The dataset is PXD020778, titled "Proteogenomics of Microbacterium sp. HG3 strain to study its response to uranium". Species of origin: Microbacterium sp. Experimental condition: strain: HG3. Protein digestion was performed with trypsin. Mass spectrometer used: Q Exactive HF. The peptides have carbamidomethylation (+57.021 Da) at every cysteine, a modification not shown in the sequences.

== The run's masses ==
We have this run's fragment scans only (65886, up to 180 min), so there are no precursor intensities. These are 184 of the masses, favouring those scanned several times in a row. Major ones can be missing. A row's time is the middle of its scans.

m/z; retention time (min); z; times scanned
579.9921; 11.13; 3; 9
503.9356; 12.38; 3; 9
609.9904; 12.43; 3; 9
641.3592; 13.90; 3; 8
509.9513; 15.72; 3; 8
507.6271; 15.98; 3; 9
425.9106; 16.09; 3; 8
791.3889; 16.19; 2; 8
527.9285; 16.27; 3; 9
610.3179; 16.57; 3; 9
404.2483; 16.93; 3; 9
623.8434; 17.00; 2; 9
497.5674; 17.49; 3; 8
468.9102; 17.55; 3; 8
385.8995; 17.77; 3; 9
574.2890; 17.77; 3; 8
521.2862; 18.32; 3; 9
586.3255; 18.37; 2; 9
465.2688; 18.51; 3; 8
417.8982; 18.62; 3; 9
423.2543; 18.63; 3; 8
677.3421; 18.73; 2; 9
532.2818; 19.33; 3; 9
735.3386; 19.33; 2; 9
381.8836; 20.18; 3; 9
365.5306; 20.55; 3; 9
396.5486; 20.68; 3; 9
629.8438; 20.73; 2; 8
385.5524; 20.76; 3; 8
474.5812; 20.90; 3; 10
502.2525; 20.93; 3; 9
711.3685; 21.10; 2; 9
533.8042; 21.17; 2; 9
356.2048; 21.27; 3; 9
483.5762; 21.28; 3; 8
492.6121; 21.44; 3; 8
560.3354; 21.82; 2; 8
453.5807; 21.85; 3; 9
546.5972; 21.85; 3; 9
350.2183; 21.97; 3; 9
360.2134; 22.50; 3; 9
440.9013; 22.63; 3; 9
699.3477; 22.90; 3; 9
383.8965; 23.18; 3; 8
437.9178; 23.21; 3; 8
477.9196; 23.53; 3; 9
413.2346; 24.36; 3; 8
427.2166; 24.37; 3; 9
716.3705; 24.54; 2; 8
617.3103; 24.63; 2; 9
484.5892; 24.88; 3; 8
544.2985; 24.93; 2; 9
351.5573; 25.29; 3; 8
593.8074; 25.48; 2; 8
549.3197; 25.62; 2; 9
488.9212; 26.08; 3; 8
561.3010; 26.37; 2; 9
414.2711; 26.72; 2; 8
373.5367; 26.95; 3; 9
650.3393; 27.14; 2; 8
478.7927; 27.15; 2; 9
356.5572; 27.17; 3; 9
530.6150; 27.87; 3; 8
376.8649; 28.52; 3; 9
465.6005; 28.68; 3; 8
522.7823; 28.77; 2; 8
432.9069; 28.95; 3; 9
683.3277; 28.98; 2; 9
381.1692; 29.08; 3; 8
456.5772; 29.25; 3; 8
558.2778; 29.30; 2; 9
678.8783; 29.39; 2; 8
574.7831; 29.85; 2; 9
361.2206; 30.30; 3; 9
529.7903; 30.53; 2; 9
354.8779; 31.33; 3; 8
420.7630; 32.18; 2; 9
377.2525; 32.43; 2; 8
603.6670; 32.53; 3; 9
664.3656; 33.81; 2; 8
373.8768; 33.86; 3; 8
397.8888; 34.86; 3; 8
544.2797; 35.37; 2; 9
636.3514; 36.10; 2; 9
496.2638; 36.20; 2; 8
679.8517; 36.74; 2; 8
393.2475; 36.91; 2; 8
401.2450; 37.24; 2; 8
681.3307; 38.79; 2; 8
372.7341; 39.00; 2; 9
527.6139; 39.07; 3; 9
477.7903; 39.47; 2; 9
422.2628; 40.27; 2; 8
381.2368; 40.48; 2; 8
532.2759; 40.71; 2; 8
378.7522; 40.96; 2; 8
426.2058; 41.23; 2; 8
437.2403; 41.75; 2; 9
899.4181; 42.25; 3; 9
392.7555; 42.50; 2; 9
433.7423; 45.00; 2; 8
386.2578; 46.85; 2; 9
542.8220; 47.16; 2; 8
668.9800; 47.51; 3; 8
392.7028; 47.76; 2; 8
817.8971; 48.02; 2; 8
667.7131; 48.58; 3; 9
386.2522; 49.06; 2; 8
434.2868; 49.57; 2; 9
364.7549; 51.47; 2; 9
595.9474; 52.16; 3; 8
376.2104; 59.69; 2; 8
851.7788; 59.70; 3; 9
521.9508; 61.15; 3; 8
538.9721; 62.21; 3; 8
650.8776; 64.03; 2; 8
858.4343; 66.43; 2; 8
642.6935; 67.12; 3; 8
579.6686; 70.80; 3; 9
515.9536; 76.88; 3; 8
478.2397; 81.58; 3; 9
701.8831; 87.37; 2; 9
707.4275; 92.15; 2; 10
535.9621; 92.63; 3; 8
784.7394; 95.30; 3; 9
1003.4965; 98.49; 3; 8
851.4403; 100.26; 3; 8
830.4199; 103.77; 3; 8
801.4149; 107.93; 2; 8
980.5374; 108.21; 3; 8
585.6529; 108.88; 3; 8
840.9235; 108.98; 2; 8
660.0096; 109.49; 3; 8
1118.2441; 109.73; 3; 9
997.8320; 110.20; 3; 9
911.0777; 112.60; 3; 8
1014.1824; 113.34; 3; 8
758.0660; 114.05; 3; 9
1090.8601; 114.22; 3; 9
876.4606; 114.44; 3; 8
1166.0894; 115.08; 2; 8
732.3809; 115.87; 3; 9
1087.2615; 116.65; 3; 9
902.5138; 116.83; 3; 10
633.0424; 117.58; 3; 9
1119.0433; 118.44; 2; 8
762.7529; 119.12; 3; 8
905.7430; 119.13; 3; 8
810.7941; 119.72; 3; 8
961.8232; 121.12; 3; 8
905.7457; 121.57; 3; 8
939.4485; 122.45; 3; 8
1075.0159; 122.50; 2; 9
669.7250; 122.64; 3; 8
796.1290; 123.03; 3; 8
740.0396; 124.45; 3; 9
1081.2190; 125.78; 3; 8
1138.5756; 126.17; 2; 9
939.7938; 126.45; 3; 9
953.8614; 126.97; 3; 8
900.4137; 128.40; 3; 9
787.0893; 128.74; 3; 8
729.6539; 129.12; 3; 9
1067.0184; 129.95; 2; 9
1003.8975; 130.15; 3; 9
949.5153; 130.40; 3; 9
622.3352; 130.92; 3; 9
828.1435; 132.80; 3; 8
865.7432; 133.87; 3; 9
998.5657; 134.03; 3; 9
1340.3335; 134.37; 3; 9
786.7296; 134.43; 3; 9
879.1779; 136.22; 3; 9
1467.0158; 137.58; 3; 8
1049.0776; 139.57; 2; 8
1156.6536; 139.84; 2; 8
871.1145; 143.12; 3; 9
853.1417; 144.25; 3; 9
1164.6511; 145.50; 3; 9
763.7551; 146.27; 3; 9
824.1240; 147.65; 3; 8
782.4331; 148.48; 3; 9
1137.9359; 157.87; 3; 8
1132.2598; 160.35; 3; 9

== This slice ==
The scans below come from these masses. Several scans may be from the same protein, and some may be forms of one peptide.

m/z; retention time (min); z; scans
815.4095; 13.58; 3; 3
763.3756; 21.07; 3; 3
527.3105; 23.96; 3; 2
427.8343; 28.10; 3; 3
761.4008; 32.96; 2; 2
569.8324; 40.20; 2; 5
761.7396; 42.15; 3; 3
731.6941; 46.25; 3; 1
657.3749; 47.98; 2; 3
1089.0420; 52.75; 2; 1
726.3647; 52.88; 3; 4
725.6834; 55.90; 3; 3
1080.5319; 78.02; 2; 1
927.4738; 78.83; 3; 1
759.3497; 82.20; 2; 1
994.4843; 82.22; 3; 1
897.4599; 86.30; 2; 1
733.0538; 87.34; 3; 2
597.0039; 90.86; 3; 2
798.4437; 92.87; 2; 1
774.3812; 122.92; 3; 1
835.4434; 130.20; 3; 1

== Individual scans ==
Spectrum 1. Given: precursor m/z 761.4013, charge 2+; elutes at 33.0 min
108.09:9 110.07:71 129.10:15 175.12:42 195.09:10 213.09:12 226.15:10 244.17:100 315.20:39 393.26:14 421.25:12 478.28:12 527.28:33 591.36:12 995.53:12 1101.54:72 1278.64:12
Top candidate: LGLHGLDTTSPDAPK
Match confidence: 90%
Fragment matches: 110.07 is H immonium | 129.10 is y_1-H2O | 195.09 is internal HG | 213.09 is internal PD | 226.15 is y_2-H2O | 244.17 is y_2 | 315.20 is y_3 | 393.26 is a_4 | 421.25 is b_4 | 478.28 is b_5 | 527.28 is y_5 | 591.36 is b_6 | 995.53 is b_10 | 1101.54 is y_11 | 1278.64 is b_13

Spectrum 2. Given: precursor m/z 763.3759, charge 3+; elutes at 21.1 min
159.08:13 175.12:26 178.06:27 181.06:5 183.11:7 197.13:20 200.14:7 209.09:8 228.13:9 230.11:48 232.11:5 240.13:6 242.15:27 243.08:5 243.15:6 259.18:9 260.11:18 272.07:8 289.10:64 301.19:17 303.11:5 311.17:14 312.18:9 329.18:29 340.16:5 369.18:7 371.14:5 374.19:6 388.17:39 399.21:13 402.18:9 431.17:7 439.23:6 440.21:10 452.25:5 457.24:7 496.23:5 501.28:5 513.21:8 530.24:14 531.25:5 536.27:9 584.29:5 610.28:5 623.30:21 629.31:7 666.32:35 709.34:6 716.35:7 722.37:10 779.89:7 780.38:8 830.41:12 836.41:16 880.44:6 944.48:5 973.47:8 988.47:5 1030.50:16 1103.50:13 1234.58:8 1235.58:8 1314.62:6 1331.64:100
Top candidate: AAVCQVTGAVPGFGHNVSHSHR
Match confidence: 99%
Source protein: 50S ribosomal protein L28 (rpmB, A0ACD4B566, Microbacterium maritypicum)
Fragment matches: 159.08 is internal TG | 175.12 is y_1 | 197.13 is internal VP | 200.14 is internal QV-CO | 228.13 is internal QV | 230.11 is internal TGA | 232.11 is internal VC-CO | 242.15 is b_3 | 260.11 is internal VC | 289.10 is internal CQ | 311.17 is internal QVT-H2O | 312.18 is y_2 | 329.18 is internal QVT | 374.19 is a_4 | 388.17 is internal VCQ | 399.21 is y_3 | 402.18 is b_4 | 496.23 is internal PGFGH | 513.21 is b_5-NH3 | 530.24 is b_5 | 536.27 is y_4 | 610.28 is internal PGFGHN | 623.30 is y_5 | 629.31 is b_6 | 666.32 is y_12++ | 722.37 is y_6 | 779.89 is y_15++ | 780.38 is y_15++ isotope | 830.41 is y_16++ | 836.41 is y_7 | 973.47 is y_8 | 1030.50 is y_9 | 1234.58 is y_11 | 1235.58 is y_11 isotope | 1314.62 is y_12-NH3 | 1331.64 is y_12

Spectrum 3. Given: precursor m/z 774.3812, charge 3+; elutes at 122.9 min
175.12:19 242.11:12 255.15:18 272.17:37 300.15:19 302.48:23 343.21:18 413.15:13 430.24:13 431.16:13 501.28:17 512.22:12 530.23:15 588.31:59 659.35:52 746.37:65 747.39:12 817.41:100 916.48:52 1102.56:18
Top candidate: ESMTVDALTSALDAVASASASAPR
Match confidence: 90%
Fragment matches: 175.12 is y_1 | 255.15 is y_2-NH3 | 272.17 is y_2 | 300.15 is internal DAL | 343.21 is y_3 | 430.24 is y_4 | 431.16 is b_4-H2O | 501.28 is y_5 | 530.23 is b_5-H2O | 588.31 is y_6 | 659.35 is y_7 | 746.37 is y_8 | 817.41 is y_9 | 916.48 is y_10 | 1102.56 is y_12

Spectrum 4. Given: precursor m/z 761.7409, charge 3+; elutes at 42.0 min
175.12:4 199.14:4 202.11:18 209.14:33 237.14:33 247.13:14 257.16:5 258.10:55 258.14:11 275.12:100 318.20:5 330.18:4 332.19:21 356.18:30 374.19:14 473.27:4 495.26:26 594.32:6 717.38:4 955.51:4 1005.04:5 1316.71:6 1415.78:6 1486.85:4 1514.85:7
Top candidate: HHVVMLYTDRPGIVAVYGQK
Match confidence: 90%
Fragment matches: 199.14 is internal VV | 237.14 is b_4++ | 247.13 is a_2 | 257.16 is y_2-H2O | 258.14 is y_2-NH3 | 275.12 is b_2 | 330.18 is internal VVM | 332.19 is y_3 | 356.18 is b_3-H2O | 374.19 is b_3 | 473.27 is b_4 | 495.26 is y_4 | 594.32 is y_5 | 717.38 is b_6 | 955.51 is y_17++

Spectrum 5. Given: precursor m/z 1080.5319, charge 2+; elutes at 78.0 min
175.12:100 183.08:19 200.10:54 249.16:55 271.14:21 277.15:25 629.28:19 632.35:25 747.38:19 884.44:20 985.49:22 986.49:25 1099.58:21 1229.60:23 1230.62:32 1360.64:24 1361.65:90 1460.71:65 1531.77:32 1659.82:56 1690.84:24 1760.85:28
Top candidate: AQAETGAAVMMITHDMGVVAR via the M+1 peak
Match confidence: 99%
Source protein: Oligopeptide ABC transporter ATP-binding protein OppF (oppD, A0A4Y4B348, Microbacterium maritypicum)
Fragment matches: 175.12 is y_1 | 183.08 is b_2-NH3 | 200.10 is b_2 | 271.14 is b_3 | 629.28 is b_7 | 632.35 is y_6 | 747.38 is y_7 | 884.44 is y_8 | 985.49 is y_9 | 986.49 is y_9 isotope | 1229.60 is y_11 | 1360.64 is y_12 | 1361.65 is y_12 isotope

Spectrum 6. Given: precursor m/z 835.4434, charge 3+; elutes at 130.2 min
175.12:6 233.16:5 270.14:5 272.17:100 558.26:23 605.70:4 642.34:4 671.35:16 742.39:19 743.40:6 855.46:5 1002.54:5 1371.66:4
Top candidate: MTSTLERPTRPAQPPVGERQPR
Match confidence: 60%
Source protein: Sugar ABC transporter permease (cebF, A0A4Y3QKD5, Microbacterium testaceum), if the peptide is right
Fragment matches: 175.12 is y_1 | 272.17 is y_2 | 671.35 is b_12++ | 742.39 is y_6

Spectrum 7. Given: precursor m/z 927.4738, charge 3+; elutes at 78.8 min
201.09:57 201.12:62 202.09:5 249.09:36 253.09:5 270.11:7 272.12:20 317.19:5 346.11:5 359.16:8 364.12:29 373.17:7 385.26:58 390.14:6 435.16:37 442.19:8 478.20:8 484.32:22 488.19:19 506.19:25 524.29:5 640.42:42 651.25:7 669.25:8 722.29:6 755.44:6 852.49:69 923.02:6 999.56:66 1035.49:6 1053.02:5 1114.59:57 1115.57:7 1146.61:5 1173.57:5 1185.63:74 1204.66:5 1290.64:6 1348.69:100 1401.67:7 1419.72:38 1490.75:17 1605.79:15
Top candidate: unknown
Seems to contain ions of: M[Oxidation]TDAAYADFPDGVVPLR [z=2] - 249.09 is b_2 | 364.12 is b_3 | 385.26 is y_3 | 435.16 is b_4 | 484.32 is y_4 | 506.19 is b_5 | 640.42 is y_6 | 669.25 is b_6 | 755.44 is y_7 | 852.49 is y_8 | 999.56 is y_9 | 1114.59 is y_10 | 1185.63 is y_11 | 1348.69 is y_12 | 1419.72 is y_13 | 1605.79 is y_15

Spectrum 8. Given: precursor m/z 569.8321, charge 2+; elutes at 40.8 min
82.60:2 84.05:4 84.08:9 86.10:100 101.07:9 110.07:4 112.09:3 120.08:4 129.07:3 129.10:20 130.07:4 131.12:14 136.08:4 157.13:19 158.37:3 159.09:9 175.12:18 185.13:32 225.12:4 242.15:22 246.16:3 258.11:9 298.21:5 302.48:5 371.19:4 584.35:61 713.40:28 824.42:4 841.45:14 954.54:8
Top candidate: LALQEPGAIAR
Match confidence: 99%
Source protein: OmpR/PhoB-type domain-containing protein (MLI01_21010, A0A4Y4B6F7, Microbacterium maritypicum)
Fragment matches: 84.05 is E-H2O immonium | 86.10 is L/I immonium | 101.07 is Q immonium | 112.09 is R-NH3 immonium | 129.07 is internal GA | 157.13 is a_2 | 175.12 is y_1 | 185.13 is b_2 | 242.15 is internal LQ | 246.16 is y_2 | 258.11 is internal QE | 298.21 is b_3 | 371.19 is internal LQE | 584.35 is y_6 | 713.40 is y_7 | 841.45 is y_8 | 954.54 is y_9

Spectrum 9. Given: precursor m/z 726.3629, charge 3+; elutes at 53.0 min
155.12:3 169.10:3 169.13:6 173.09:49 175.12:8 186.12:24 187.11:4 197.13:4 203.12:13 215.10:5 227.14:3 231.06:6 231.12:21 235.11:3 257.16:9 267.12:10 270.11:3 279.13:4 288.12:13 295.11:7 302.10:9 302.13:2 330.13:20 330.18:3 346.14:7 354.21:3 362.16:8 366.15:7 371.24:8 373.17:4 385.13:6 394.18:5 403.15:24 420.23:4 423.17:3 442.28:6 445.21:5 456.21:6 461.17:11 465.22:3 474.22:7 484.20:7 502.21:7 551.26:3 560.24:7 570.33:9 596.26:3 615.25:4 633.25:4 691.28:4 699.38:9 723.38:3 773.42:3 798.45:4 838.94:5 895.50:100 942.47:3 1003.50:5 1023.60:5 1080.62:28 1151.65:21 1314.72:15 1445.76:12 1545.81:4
Top candidate: TADDVMVMYAGKPVEQAPVR
Match confidence: 99%
Source protein: Oligopeptide ABC transporter ATP-binding protein OppF (oppD, A0A4Y4B348, Microbacterium maritypicum)
Fragment matches: 169.10 is internal AP | 169.13 is internal PV-CO | 173.09 is b_2 | 175.12 is y_1 | 186.12 is y_3++ | 187.11 is internal DV-CO | 197.13 is internal PV | 203.12 is internal VM-CO | 215.10 is internal DV | 231.06 is internal DD | 231.12 is internal VM | 235.11 is internal YA | 257.16 is y_2-NH3 | 267.12 is internal MY-CO | 270.11 is b_3-H2O | 288.12 is b_3 | 295.11 is internal MY | 302.10 is internal ADD | 330.13 is internal DDV | 330.18 is internal VMV | 346.14 is internal DVM | 354.21 is y_3-NH3 | 362.16 is internal MVM | 366.15 is internal MYA | 371.24 is y_3 | 385.13 is b_4-H2O | 394.18 is internal VMY | 403.15 is b_4 | 420.23 is internal YAGK | 423.17 is internal MYAG | 442.28 is y_4 | 445.21 is internal DVMV | 461.17 is internal DDVM | 465.22 is internal VMYA | 474.22 is a_5 | 484.20 is b_5-H2O | 502.21 is b_5 | 570.33 is y_5 | 615.25 is b_6-H2O | 633.25 is b_6 | 699.38 is y_6 | 723.38 is y_13++ | 798.45 is y_7 | 895.50 is y_8 | 1023.60 is y_9 | 1080.62 is y_10 | 1151.65 is y_11 | 1314.72 is y_12 | 1445.76 is y_13

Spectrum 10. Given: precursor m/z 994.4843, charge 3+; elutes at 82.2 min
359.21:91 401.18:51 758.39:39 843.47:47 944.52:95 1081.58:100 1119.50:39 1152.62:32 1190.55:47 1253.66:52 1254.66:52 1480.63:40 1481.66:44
Top candidate: REDFPIMN[Deamidated]DAYGAFVTAHTTNGVLPSR via the M+1 peak
Match confidence: 90%
Source protein: RidA family protein (NMQ05_05565, A0ACD4B9K1, Microbacterium maritypicum)
Fragment matches: 359.21 is y_3 | 401.18 is b_3 | 758.39 is b_6 | 843.47 is y_8 | 944.52 is y_9 | 1081.58 is y_10 | 1152.62 is y_11 | 1253.66 is y_12 | 1254.66 is y_12 isotope | 1481.66 is b_13

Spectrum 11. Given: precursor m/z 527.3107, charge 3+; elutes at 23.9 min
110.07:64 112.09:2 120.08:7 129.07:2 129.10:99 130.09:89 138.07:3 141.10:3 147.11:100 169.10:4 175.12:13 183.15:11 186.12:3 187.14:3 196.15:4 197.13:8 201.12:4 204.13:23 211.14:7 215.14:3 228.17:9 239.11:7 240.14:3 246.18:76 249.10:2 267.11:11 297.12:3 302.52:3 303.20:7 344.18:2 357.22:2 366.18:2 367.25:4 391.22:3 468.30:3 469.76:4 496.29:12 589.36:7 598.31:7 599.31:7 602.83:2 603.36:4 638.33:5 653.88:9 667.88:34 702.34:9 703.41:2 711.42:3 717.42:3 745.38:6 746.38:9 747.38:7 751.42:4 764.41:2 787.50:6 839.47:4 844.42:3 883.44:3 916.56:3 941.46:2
Top candidate: LPREERPITLEVK
Match confidence: 99%
Source protein: Oligopeptide ABC transporter ATP-binding protein OppF (oppD, A0A4Y4B348, Microbacterium maritypicum)
Fragment matches: 112.09 is R-NH3 immonium | 129.10 is y_1-H2O | 130.09 is y_1-NH3 | 147.11 is y_1 | 175.12 is b_3-H2O++ | 183.15 is a_2 | 187.14 is internal IT-CO | 197.13 is internal IT-H2O | 211.14 is b_2 | 215.14 is internal IT | 228.17 is y_2-H2O | 240.14 is b_4-NH3++ | 246.18 is y_2 | 344.18 is internal TLE | 357.22 is y_3-H2O | 367.25 is b_3 | 391.22 is b_6++ | 468.30 is a_4 | 496.29 is b_4 | 589.36 is y_5 | 603.36 is b_10++ | 667.88 is b_11++ | 764.41 is b_6-NH3

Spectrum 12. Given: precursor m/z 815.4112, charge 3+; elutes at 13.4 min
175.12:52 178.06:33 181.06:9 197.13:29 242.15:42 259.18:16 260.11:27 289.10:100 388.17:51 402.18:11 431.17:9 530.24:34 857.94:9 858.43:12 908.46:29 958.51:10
Compared with scan 2, the neutral mass is about 156.11 Da heavier. The peaks in common include scan 2's b_3, b_4, b_5 and y_1. Shifted by that mass, divided by the ion's charge: that scan's y_15++ to 857.94 (y_16++ here), y_16++ to 908.46 (y_17++ here).
Top candidate: AAVCQVTGAVPGFGHNVSHSHRR
Match confidence: 90%
Source protein: 50S ribosomal protein L28 (rpmB, A0ACD4B566, Microbacterium maritypicum)
Fragment matches: 175.12 is y_1 | 242.15 is b_3 | 388.17 is internal VCQ | 402.18 is b_4 | 530.24 is b_5 | 857.94 is y_16++ | 908.46 is y_17++

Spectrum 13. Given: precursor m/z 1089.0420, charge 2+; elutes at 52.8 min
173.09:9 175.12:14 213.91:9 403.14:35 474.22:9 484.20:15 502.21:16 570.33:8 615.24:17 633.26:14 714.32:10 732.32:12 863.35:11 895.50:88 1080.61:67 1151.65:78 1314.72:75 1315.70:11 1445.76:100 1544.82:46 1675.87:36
The same neutral mass as scan 9, at another charge and at about the same time. Shared peaks include scan 9's b_6, y_1, y_5, y_8, y_10, y_11, y_12 and y_13.
Top candidate: TADDVMVMYAGKPVEQAPVR
Match confidence: 99%
Source protein: Oligopeptide ABC transporter ATP-binding protein OppF (oppD, A0A4Y4B348, Microbacterium maritypicum)
Fragment matches: 173.09 is b_2 | 175.12 is y_1 | 403.14 is b_4 | 474.22 is a_5 | 484.20 is b_5-H2O | 502.21 is b_5 | 570.33 is y_5 | 615.24 is b_6-H2O | 633.26 is b_6 | 714.32 is b_7-H2O | 732.32 is b_7 | 863.35 is b_8 | 895.50 is y_8 | 1080.61 is y_10 | 1151.65 is y_11 | 1314.72 is y_12 | 1445.76 is y_13 | 1544.82 is y_14 | 1675.87 is y_15

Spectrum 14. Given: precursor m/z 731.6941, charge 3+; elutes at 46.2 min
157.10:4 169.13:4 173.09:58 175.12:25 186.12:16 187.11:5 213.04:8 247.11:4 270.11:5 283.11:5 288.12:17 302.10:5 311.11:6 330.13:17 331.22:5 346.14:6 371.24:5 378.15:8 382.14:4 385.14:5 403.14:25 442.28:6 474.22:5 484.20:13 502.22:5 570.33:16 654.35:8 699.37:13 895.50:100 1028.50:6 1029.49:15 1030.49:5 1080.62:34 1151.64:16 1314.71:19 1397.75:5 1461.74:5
Compared with scan 13, the neutral mass is about 15.99 Da heavier. The peaks in common include that scan's b_4, b_5, y_1, y_5, y_8, y_10, y_11 and y_12. Shifted by that mass: scan 13's y_13 to 1461.74.
Top candidate: TADDVMVM[Oxidation]YAGKPVEQAPVR
Match confidence: 75%
Runners-up: TADDVM[Oxidation]VMYAGKPVEQAPVR (20%)
Source protein: Oligopeptide ABC transporter ATP-binding protein OppF (oppD, A0A4Y4B348, Microbacterium maritypicum)
Fragment matches (best match): 173.09 is b_2 | 175.12 is y_1 | 186.12 is y_3++ | 247.11 is internal VM[Oxidation] | 270.11 is b_3-H2O | 283.11 is internal M[Oxidation]Y-CO | 288.12 is b_3 | 302.10 is internal ADD | 311.11 is internal M[Oxidation]Y | 330.13 is internal DDV | 346.14 is internal DVM | 371.24 is y_3 | 378.15 is internal MVM[Oxidation] | 382.14 is internal M[Oxidation]YA | 385.14 is b_4-H2O | 403.14 is b_4 | 442.28 is y_4 | 474.22 is a_5 | 484.20 is b_5-H2O | 502.22 is b_5 | 570.33 is y_5 | 699.37 is y_6 | 895.50 is y_8 | 1080.62 is y_10 | 1151.64 is y_11 | 1314.71 is y_12 | 1397.75 is y_13-CH4SO | 1461.74 is y_13

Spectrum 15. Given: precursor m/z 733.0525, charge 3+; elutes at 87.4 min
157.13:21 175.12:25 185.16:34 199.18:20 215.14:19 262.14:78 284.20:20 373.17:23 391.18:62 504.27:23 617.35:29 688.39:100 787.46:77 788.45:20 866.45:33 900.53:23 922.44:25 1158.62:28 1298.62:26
Top candidate: LGPHRYESVEELVALIEDK
Match confidence: 90%
Fragment matches: 262.14 is y_2 | 284.20 is internal LVA | 373.17 is y_3-H2O | 391.18 is y_3 | 504.27 is y_4 | 617.35 is y_5 | 688.39 is y_6 | 787.46 is y_7 | 900.53 is y_8 | 922.44 is b_8-H2O | 1158.62 is y_10

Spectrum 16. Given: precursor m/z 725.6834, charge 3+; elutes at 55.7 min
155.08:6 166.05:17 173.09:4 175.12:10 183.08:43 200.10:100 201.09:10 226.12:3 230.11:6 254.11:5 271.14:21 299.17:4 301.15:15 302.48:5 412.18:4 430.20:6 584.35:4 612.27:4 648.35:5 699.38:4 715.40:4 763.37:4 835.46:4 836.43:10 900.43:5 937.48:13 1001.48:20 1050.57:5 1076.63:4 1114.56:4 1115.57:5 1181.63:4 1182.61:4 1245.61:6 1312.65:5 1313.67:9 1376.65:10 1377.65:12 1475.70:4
Top candidate: AQAETGAAVMMITHDM[Oxidation]GVVAR
Match confidence: 99%
Source protein: Oligopeptide ABC transporter ATP-binding protein OppF (oppD, A0A4Y4B348, Microbacterium maritypicum)
Fragment matches: 173.09 is internal AE-CO | 175.12 is y_1 | 183.08 is b_2-NH3 | 200.10 is b_2 | 201.09 is internal AE | 230.11 is internal TGA | 254.11 is b_3-NH3 | 271.14 is b_3 | 299.17 is internal GAAV | 301.15 is internal TGAA | 584.35 is y_6-CH4SO | 612.27 is b_7-NH3 | 648.35 is y_6 | 699.38 is y_7-CH4SO | 763.37 is y_7 | 836.43 is y_8-CH4SO | 900.43 is y_8 | 937.48 is y_9-CH4SO | 1001.48 is y_9 | 1050.57 is y_10-CH4SO | 1114.56 is y_10 | 1245.61 is y_11 | 1312.65 is y_12-CH4SO | 1376.65 is y_12 | 1377.65 is y_12 isotope | 1475.70 is y_13

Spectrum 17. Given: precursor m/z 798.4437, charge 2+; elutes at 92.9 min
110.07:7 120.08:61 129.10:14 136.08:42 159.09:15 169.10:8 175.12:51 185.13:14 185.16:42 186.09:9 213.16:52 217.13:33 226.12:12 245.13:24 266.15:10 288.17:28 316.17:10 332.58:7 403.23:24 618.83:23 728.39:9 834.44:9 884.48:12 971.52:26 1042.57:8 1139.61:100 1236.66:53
Top candidate: LVFPPASGVLPDLDR
Match confidence: 99%
Fragment matches: 120.08 is F immonium | 169.10 is internal PA | 175.12 is y_1 | 185.16 is a_2 | 213.16 is b_2 | 217.13 is internal FP-CO | 245.13 is internal FP | 266.15 is internal PPA | 403.23 is y_3 | 618.83 is y_12++ | 728.39 is y_6 | 884.48 is y_8 | 971.52 is y_9 | 1042.57 is y_10 | 1139.61 is y_11 | 1236.66 is y_12

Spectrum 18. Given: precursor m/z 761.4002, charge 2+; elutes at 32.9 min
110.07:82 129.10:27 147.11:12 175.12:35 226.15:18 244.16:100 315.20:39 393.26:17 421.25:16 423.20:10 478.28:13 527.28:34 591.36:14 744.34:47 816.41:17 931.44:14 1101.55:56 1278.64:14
The same precursor as scan 1 and at about the same time. The peaks in common include scan 1's b_4, b_5, b_6, b_13, y_2, y_3, y_5 and y_11.
Top candidate: LGLHGLDTTSPDAPK
Match confidence: 99%
Fragment matches: 110.07 is H immonium | 129.10 is y_1-H2O | 147.11 is y_1 | 226.15 is y_2-H2O | 244.16 is y_2 | 315.20 is y_3 | 393.26 is a_4 | 421.25 is b_4 | 423.20 is internal HGLD | 478.28 is b_5 | 527.28 is y_5 | 591.36 is b_6 | 816.41 is y_8 | 931.44 is y_9 | 1101.55 is y_11 | 1278.64 is b_13

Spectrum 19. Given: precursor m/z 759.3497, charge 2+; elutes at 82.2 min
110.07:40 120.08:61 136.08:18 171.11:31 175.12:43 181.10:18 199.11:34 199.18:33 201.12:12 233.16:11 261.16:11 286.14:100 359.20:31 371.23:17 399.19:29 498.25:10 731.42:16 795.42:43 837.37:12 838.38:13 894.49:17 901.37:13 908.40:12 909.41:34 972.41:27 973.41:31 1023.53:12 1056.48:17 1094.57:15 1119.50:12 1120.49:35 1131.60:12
Top candidate: IGDLFASFM[Oxidation]DTER
Match confidence: 99%
Fragment matches: 120.08 is F immonium | 171.11 is b_2 | 175.12 is y_1 | 286.14 is b_3 | 901.37 is y_7 | 972.41 is y_8 | 973.41 is y_8 isotope | 1119.50 is y_9
Further peaks fit a co-eluting peptide: LLPTAEVGFLGM[Oxidation]VR [z=2] - 795.42 is y_7 | 894.49 is y_8 | 1023.53 is y_9 | 1094.57 is y_10

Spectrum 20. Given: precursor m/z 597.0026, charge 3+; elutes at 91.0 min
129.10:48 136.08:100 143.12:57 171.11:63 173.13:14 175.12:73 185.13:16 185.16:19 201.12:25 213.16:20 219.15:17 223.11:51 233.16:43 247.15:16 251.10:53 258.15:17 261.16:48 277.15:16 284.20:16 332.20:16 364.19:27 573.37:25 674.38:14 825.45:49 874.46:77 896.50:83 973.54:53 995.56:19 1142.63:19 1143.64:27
Top candidate: LGLSYLFVAHDLSVVR
Match confidence: 50%
Runners-up: LGISYLFVAHDLSVVR (50%)
Source protein: a variant or close relative of Oligopeptide ABC transporter ATP-binding protein OppF (oppD, A0A4Y4B348, Microbacterium maritypicum)
Fragment matches (best match): 136.08 is Y immonium | 143.12 is a_2 | 171.11 is b_2 | 173.13 is internal LS-CO | 175.12 is y_1 | 201.12 is internal LS | 219.15 is internal FV-CO | 223.11 is internal SY-CO | 233.16 is internal LF-CO | 247.15 is internal FV | 251.10 is internal SY | 258.15 is internal GLS | 261.16 is internal LF | 277.15 is internal YL | 284.20 is b_3 | 364.19 is internal LSY | 573.37 is y_5 | 825.45 is y_7 | 896.50 is y_8 | 995.56 is y_9 | 1142.63 is y_10 | 1143.64 is y_10 isotope

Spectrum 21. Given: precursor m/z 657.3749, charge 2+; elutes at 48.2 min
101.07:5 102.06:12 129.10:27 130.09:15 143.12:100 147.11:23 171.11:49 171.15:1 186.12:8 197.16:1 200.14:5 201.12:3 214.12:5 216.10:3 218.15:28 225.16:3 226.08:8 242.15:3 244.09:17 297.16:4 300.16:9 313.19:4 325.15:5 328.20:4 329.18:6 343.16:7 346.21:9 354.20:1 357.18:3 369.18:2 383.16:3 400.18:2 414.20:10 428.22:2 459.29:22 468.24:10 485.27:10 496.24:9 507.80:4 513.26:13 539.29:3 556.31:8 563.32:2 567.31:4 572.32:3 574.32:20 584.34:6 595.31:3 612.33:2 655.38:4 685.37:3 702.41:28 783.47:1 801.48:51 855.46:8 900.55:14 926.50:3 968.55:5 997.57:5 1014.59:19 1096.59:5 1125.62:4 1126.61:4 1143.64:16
Top candidate: GIENVVKDLQAK
Match confidence: 99%
Source protein: 50S ribosomal protein L28 (rpmB, A0ACD4B566, Microbacterium maritypicum)
Fragment matches: 101.07 is Q immonium | 102.06 is E immonium | 129.10 is y_1-H2O | 130.09 is y_1-NH3 | 143.12 is a_2 | 147.11 is y_1 | 171.11 is b_2 | 186.12 is internal NV-CO | 200.14 is y_2-H2O | 201.12 is y_2-NH3 | 214.12 is internal NV | 216.10 is internal EN-CO | 218.15 is y_2 | 226.08 is internal EN-H2O | 242.15 is internal LQ | 244.09 is internal EN | 300.16 is b_3 | 313.19 is internal NVV | 325.15 is internal ENV-H2O | 328.20 is y_3-H2O | 329.18 is y_3-NH3 | 343.16 is internal ENV | 346.21 is y_3 | 357.18 is internal IEN | 414.20 is b_4 | 428.22 is internal DLQA | 459.29 is y_4 | 485.27 is a_5 | 496.24 is b_5-NH3 | 507.80 is y_9++ | 513.26 is b_5 | 556.31 is y_5-H2O | 563.32 is y_10-H2O++ | 572.32 is y_10++ | 574.32 is y_5 | 584.34 is a_6 | 595.31 is b_6-NH3 | 612.33 is b_6 | 702.41 is y_6 | 783.47 is y_7-H2O | 801.48 is y_7 | 855.46 is b_8 | 900.55 is y_8 | 968.55 is b_9 | 997.57 is y_9-NH3 | 1014.59 is y_9 | 1096.59 is b_10 | 1125.62 is y_10-H2O | 1126.61 is y_10-NH3 | 1143.64 is y_10

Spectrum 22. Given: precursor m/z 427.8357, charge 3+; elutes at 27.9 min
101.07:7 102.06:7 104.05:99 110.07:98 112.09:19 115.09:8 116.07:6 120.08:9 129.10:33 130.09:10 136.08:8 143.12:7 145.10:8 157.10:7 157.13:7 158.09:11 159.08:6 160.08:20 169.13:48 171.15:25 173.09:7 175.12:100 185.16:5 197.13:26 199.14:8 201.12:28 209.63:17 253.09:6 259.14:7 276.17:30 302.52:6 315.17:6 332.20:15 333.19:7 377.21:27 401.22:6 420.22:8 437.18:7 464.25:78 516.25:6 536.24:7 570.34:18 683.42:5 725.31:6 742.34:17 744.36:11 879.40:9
Top candidate: no peptide assigned

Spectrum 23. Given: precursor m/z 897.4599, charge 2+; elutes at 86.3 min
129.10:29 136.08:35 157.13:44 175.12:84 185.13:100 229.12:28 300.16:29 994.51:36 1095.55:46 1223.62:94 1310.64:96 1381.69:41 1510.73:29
Top candidate: AIVEASGATFDDVVMLR
Match confidence: 99%
Source protein: RidA family protein (NMQ05_05565, A0ACD4B9K1, Microbacterium maritypicum)
Fragment matches: 157.13 is a_2 | 175.12 is y_1 | 185.13 is b_2 | 229.12 is internal VE | 300.16 is internal VEA | 994.51 is y_8 | 1095.55 is y_9 | 1223.62 is y_11 | 1310.64 is y_12 | 1381.69 is y_13 | 1510.73 is y_14

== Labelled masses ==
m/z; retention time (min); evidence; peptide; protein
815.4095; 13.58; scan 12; AAVCQVTGAVPGFGHNVSHSHRR; rpmB
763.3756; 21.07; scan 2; AAVCQVTGAVPGFGHNVSHSHR; rpmB
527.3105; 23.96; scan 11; LPREERPITLEVK; oppD
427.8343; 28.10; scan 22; unlabelled; -
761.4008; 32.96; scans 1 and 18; LGLHGLDTTSPDAPK; -
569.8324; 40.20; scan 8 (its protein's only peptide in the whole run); LALQEPGAIAR; OmpR/PhoB-type domain-containing protein (A0A4Y4B6F7) (rests on one peptide)
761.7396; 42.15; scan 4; HHVVMLYTDRPGIVAVYGQK; -
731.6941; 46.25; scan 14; TADDVMVM[Oxidation]YAGKPVEQAPVR (site uncertain); oppD
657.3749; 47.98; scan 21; GIENVVKDLQAK; rpmB
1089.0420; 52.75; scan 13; TADDVMVMYAGKPVEQAPVR; oppD
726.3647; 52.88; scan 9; TADDVMVMYAGKPVEQAPVR; oppD
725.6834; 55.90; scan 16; AQAETGAAVMMITHDM[Oxidation]GVVAR; oppD
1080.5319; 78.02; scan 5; AQAETGAAVMMITHDMGVVAR via the M+1 peak; oppD
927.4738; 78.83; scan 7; unlabelled; -
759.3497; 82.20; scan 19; IGDLFASFM[Oxidation]DTER; -
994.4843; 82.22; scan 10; REDFPIMN[Deamidated]DAYGAFVTAHTTNGVLPSR via the M+1 peak; RidA family protein (A0ACD4B9K1)
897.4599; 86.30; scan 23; AIVEASGATFDDVVMLR; RidA family protein (A0ACD4B9K1)
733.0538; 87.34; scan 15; LGPHRYESVEELVALIEDK; -
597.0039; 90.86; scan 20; LGLSYLFVAHDLSVVR (I or L uncertain); a variant or close relative of oppD
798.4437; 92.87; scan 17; LVFPPASGVLPDLDR; -
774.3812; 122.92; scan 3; ESMTVDALTSALDAVASASASAPR; -
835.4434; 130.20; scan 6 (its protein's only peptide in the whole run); MTSTLERPTRPAQPPVGERQPR (uncertain); cebF, if the peptide is right (rests on one peptide)

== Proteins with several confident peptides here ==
- Scans 2, 12 and 21: 3 peptides of 50S ribosomal protein L28 (rpmB, A0ACD4B566, Microbacterium maritypicum). These scans cover residues 2-24 and 63-74 of its 78 residues.
- Scans 5, 9, 11, 13, 14, 16 and 20: 4 peptides of Oligopeptide ABC transporter ATP-binding protein OppF (oppD, A0A4Y4B348, Microbacterium maritypicum) or of its close relatives.
- Scans 10 and 23: 2 peptides of RidA family protein (NMQ05_05565, A0ACD4B9K1, Microbacterium maritypicum). These scans cover residues 63-79 and 85-111 of its 134 residues.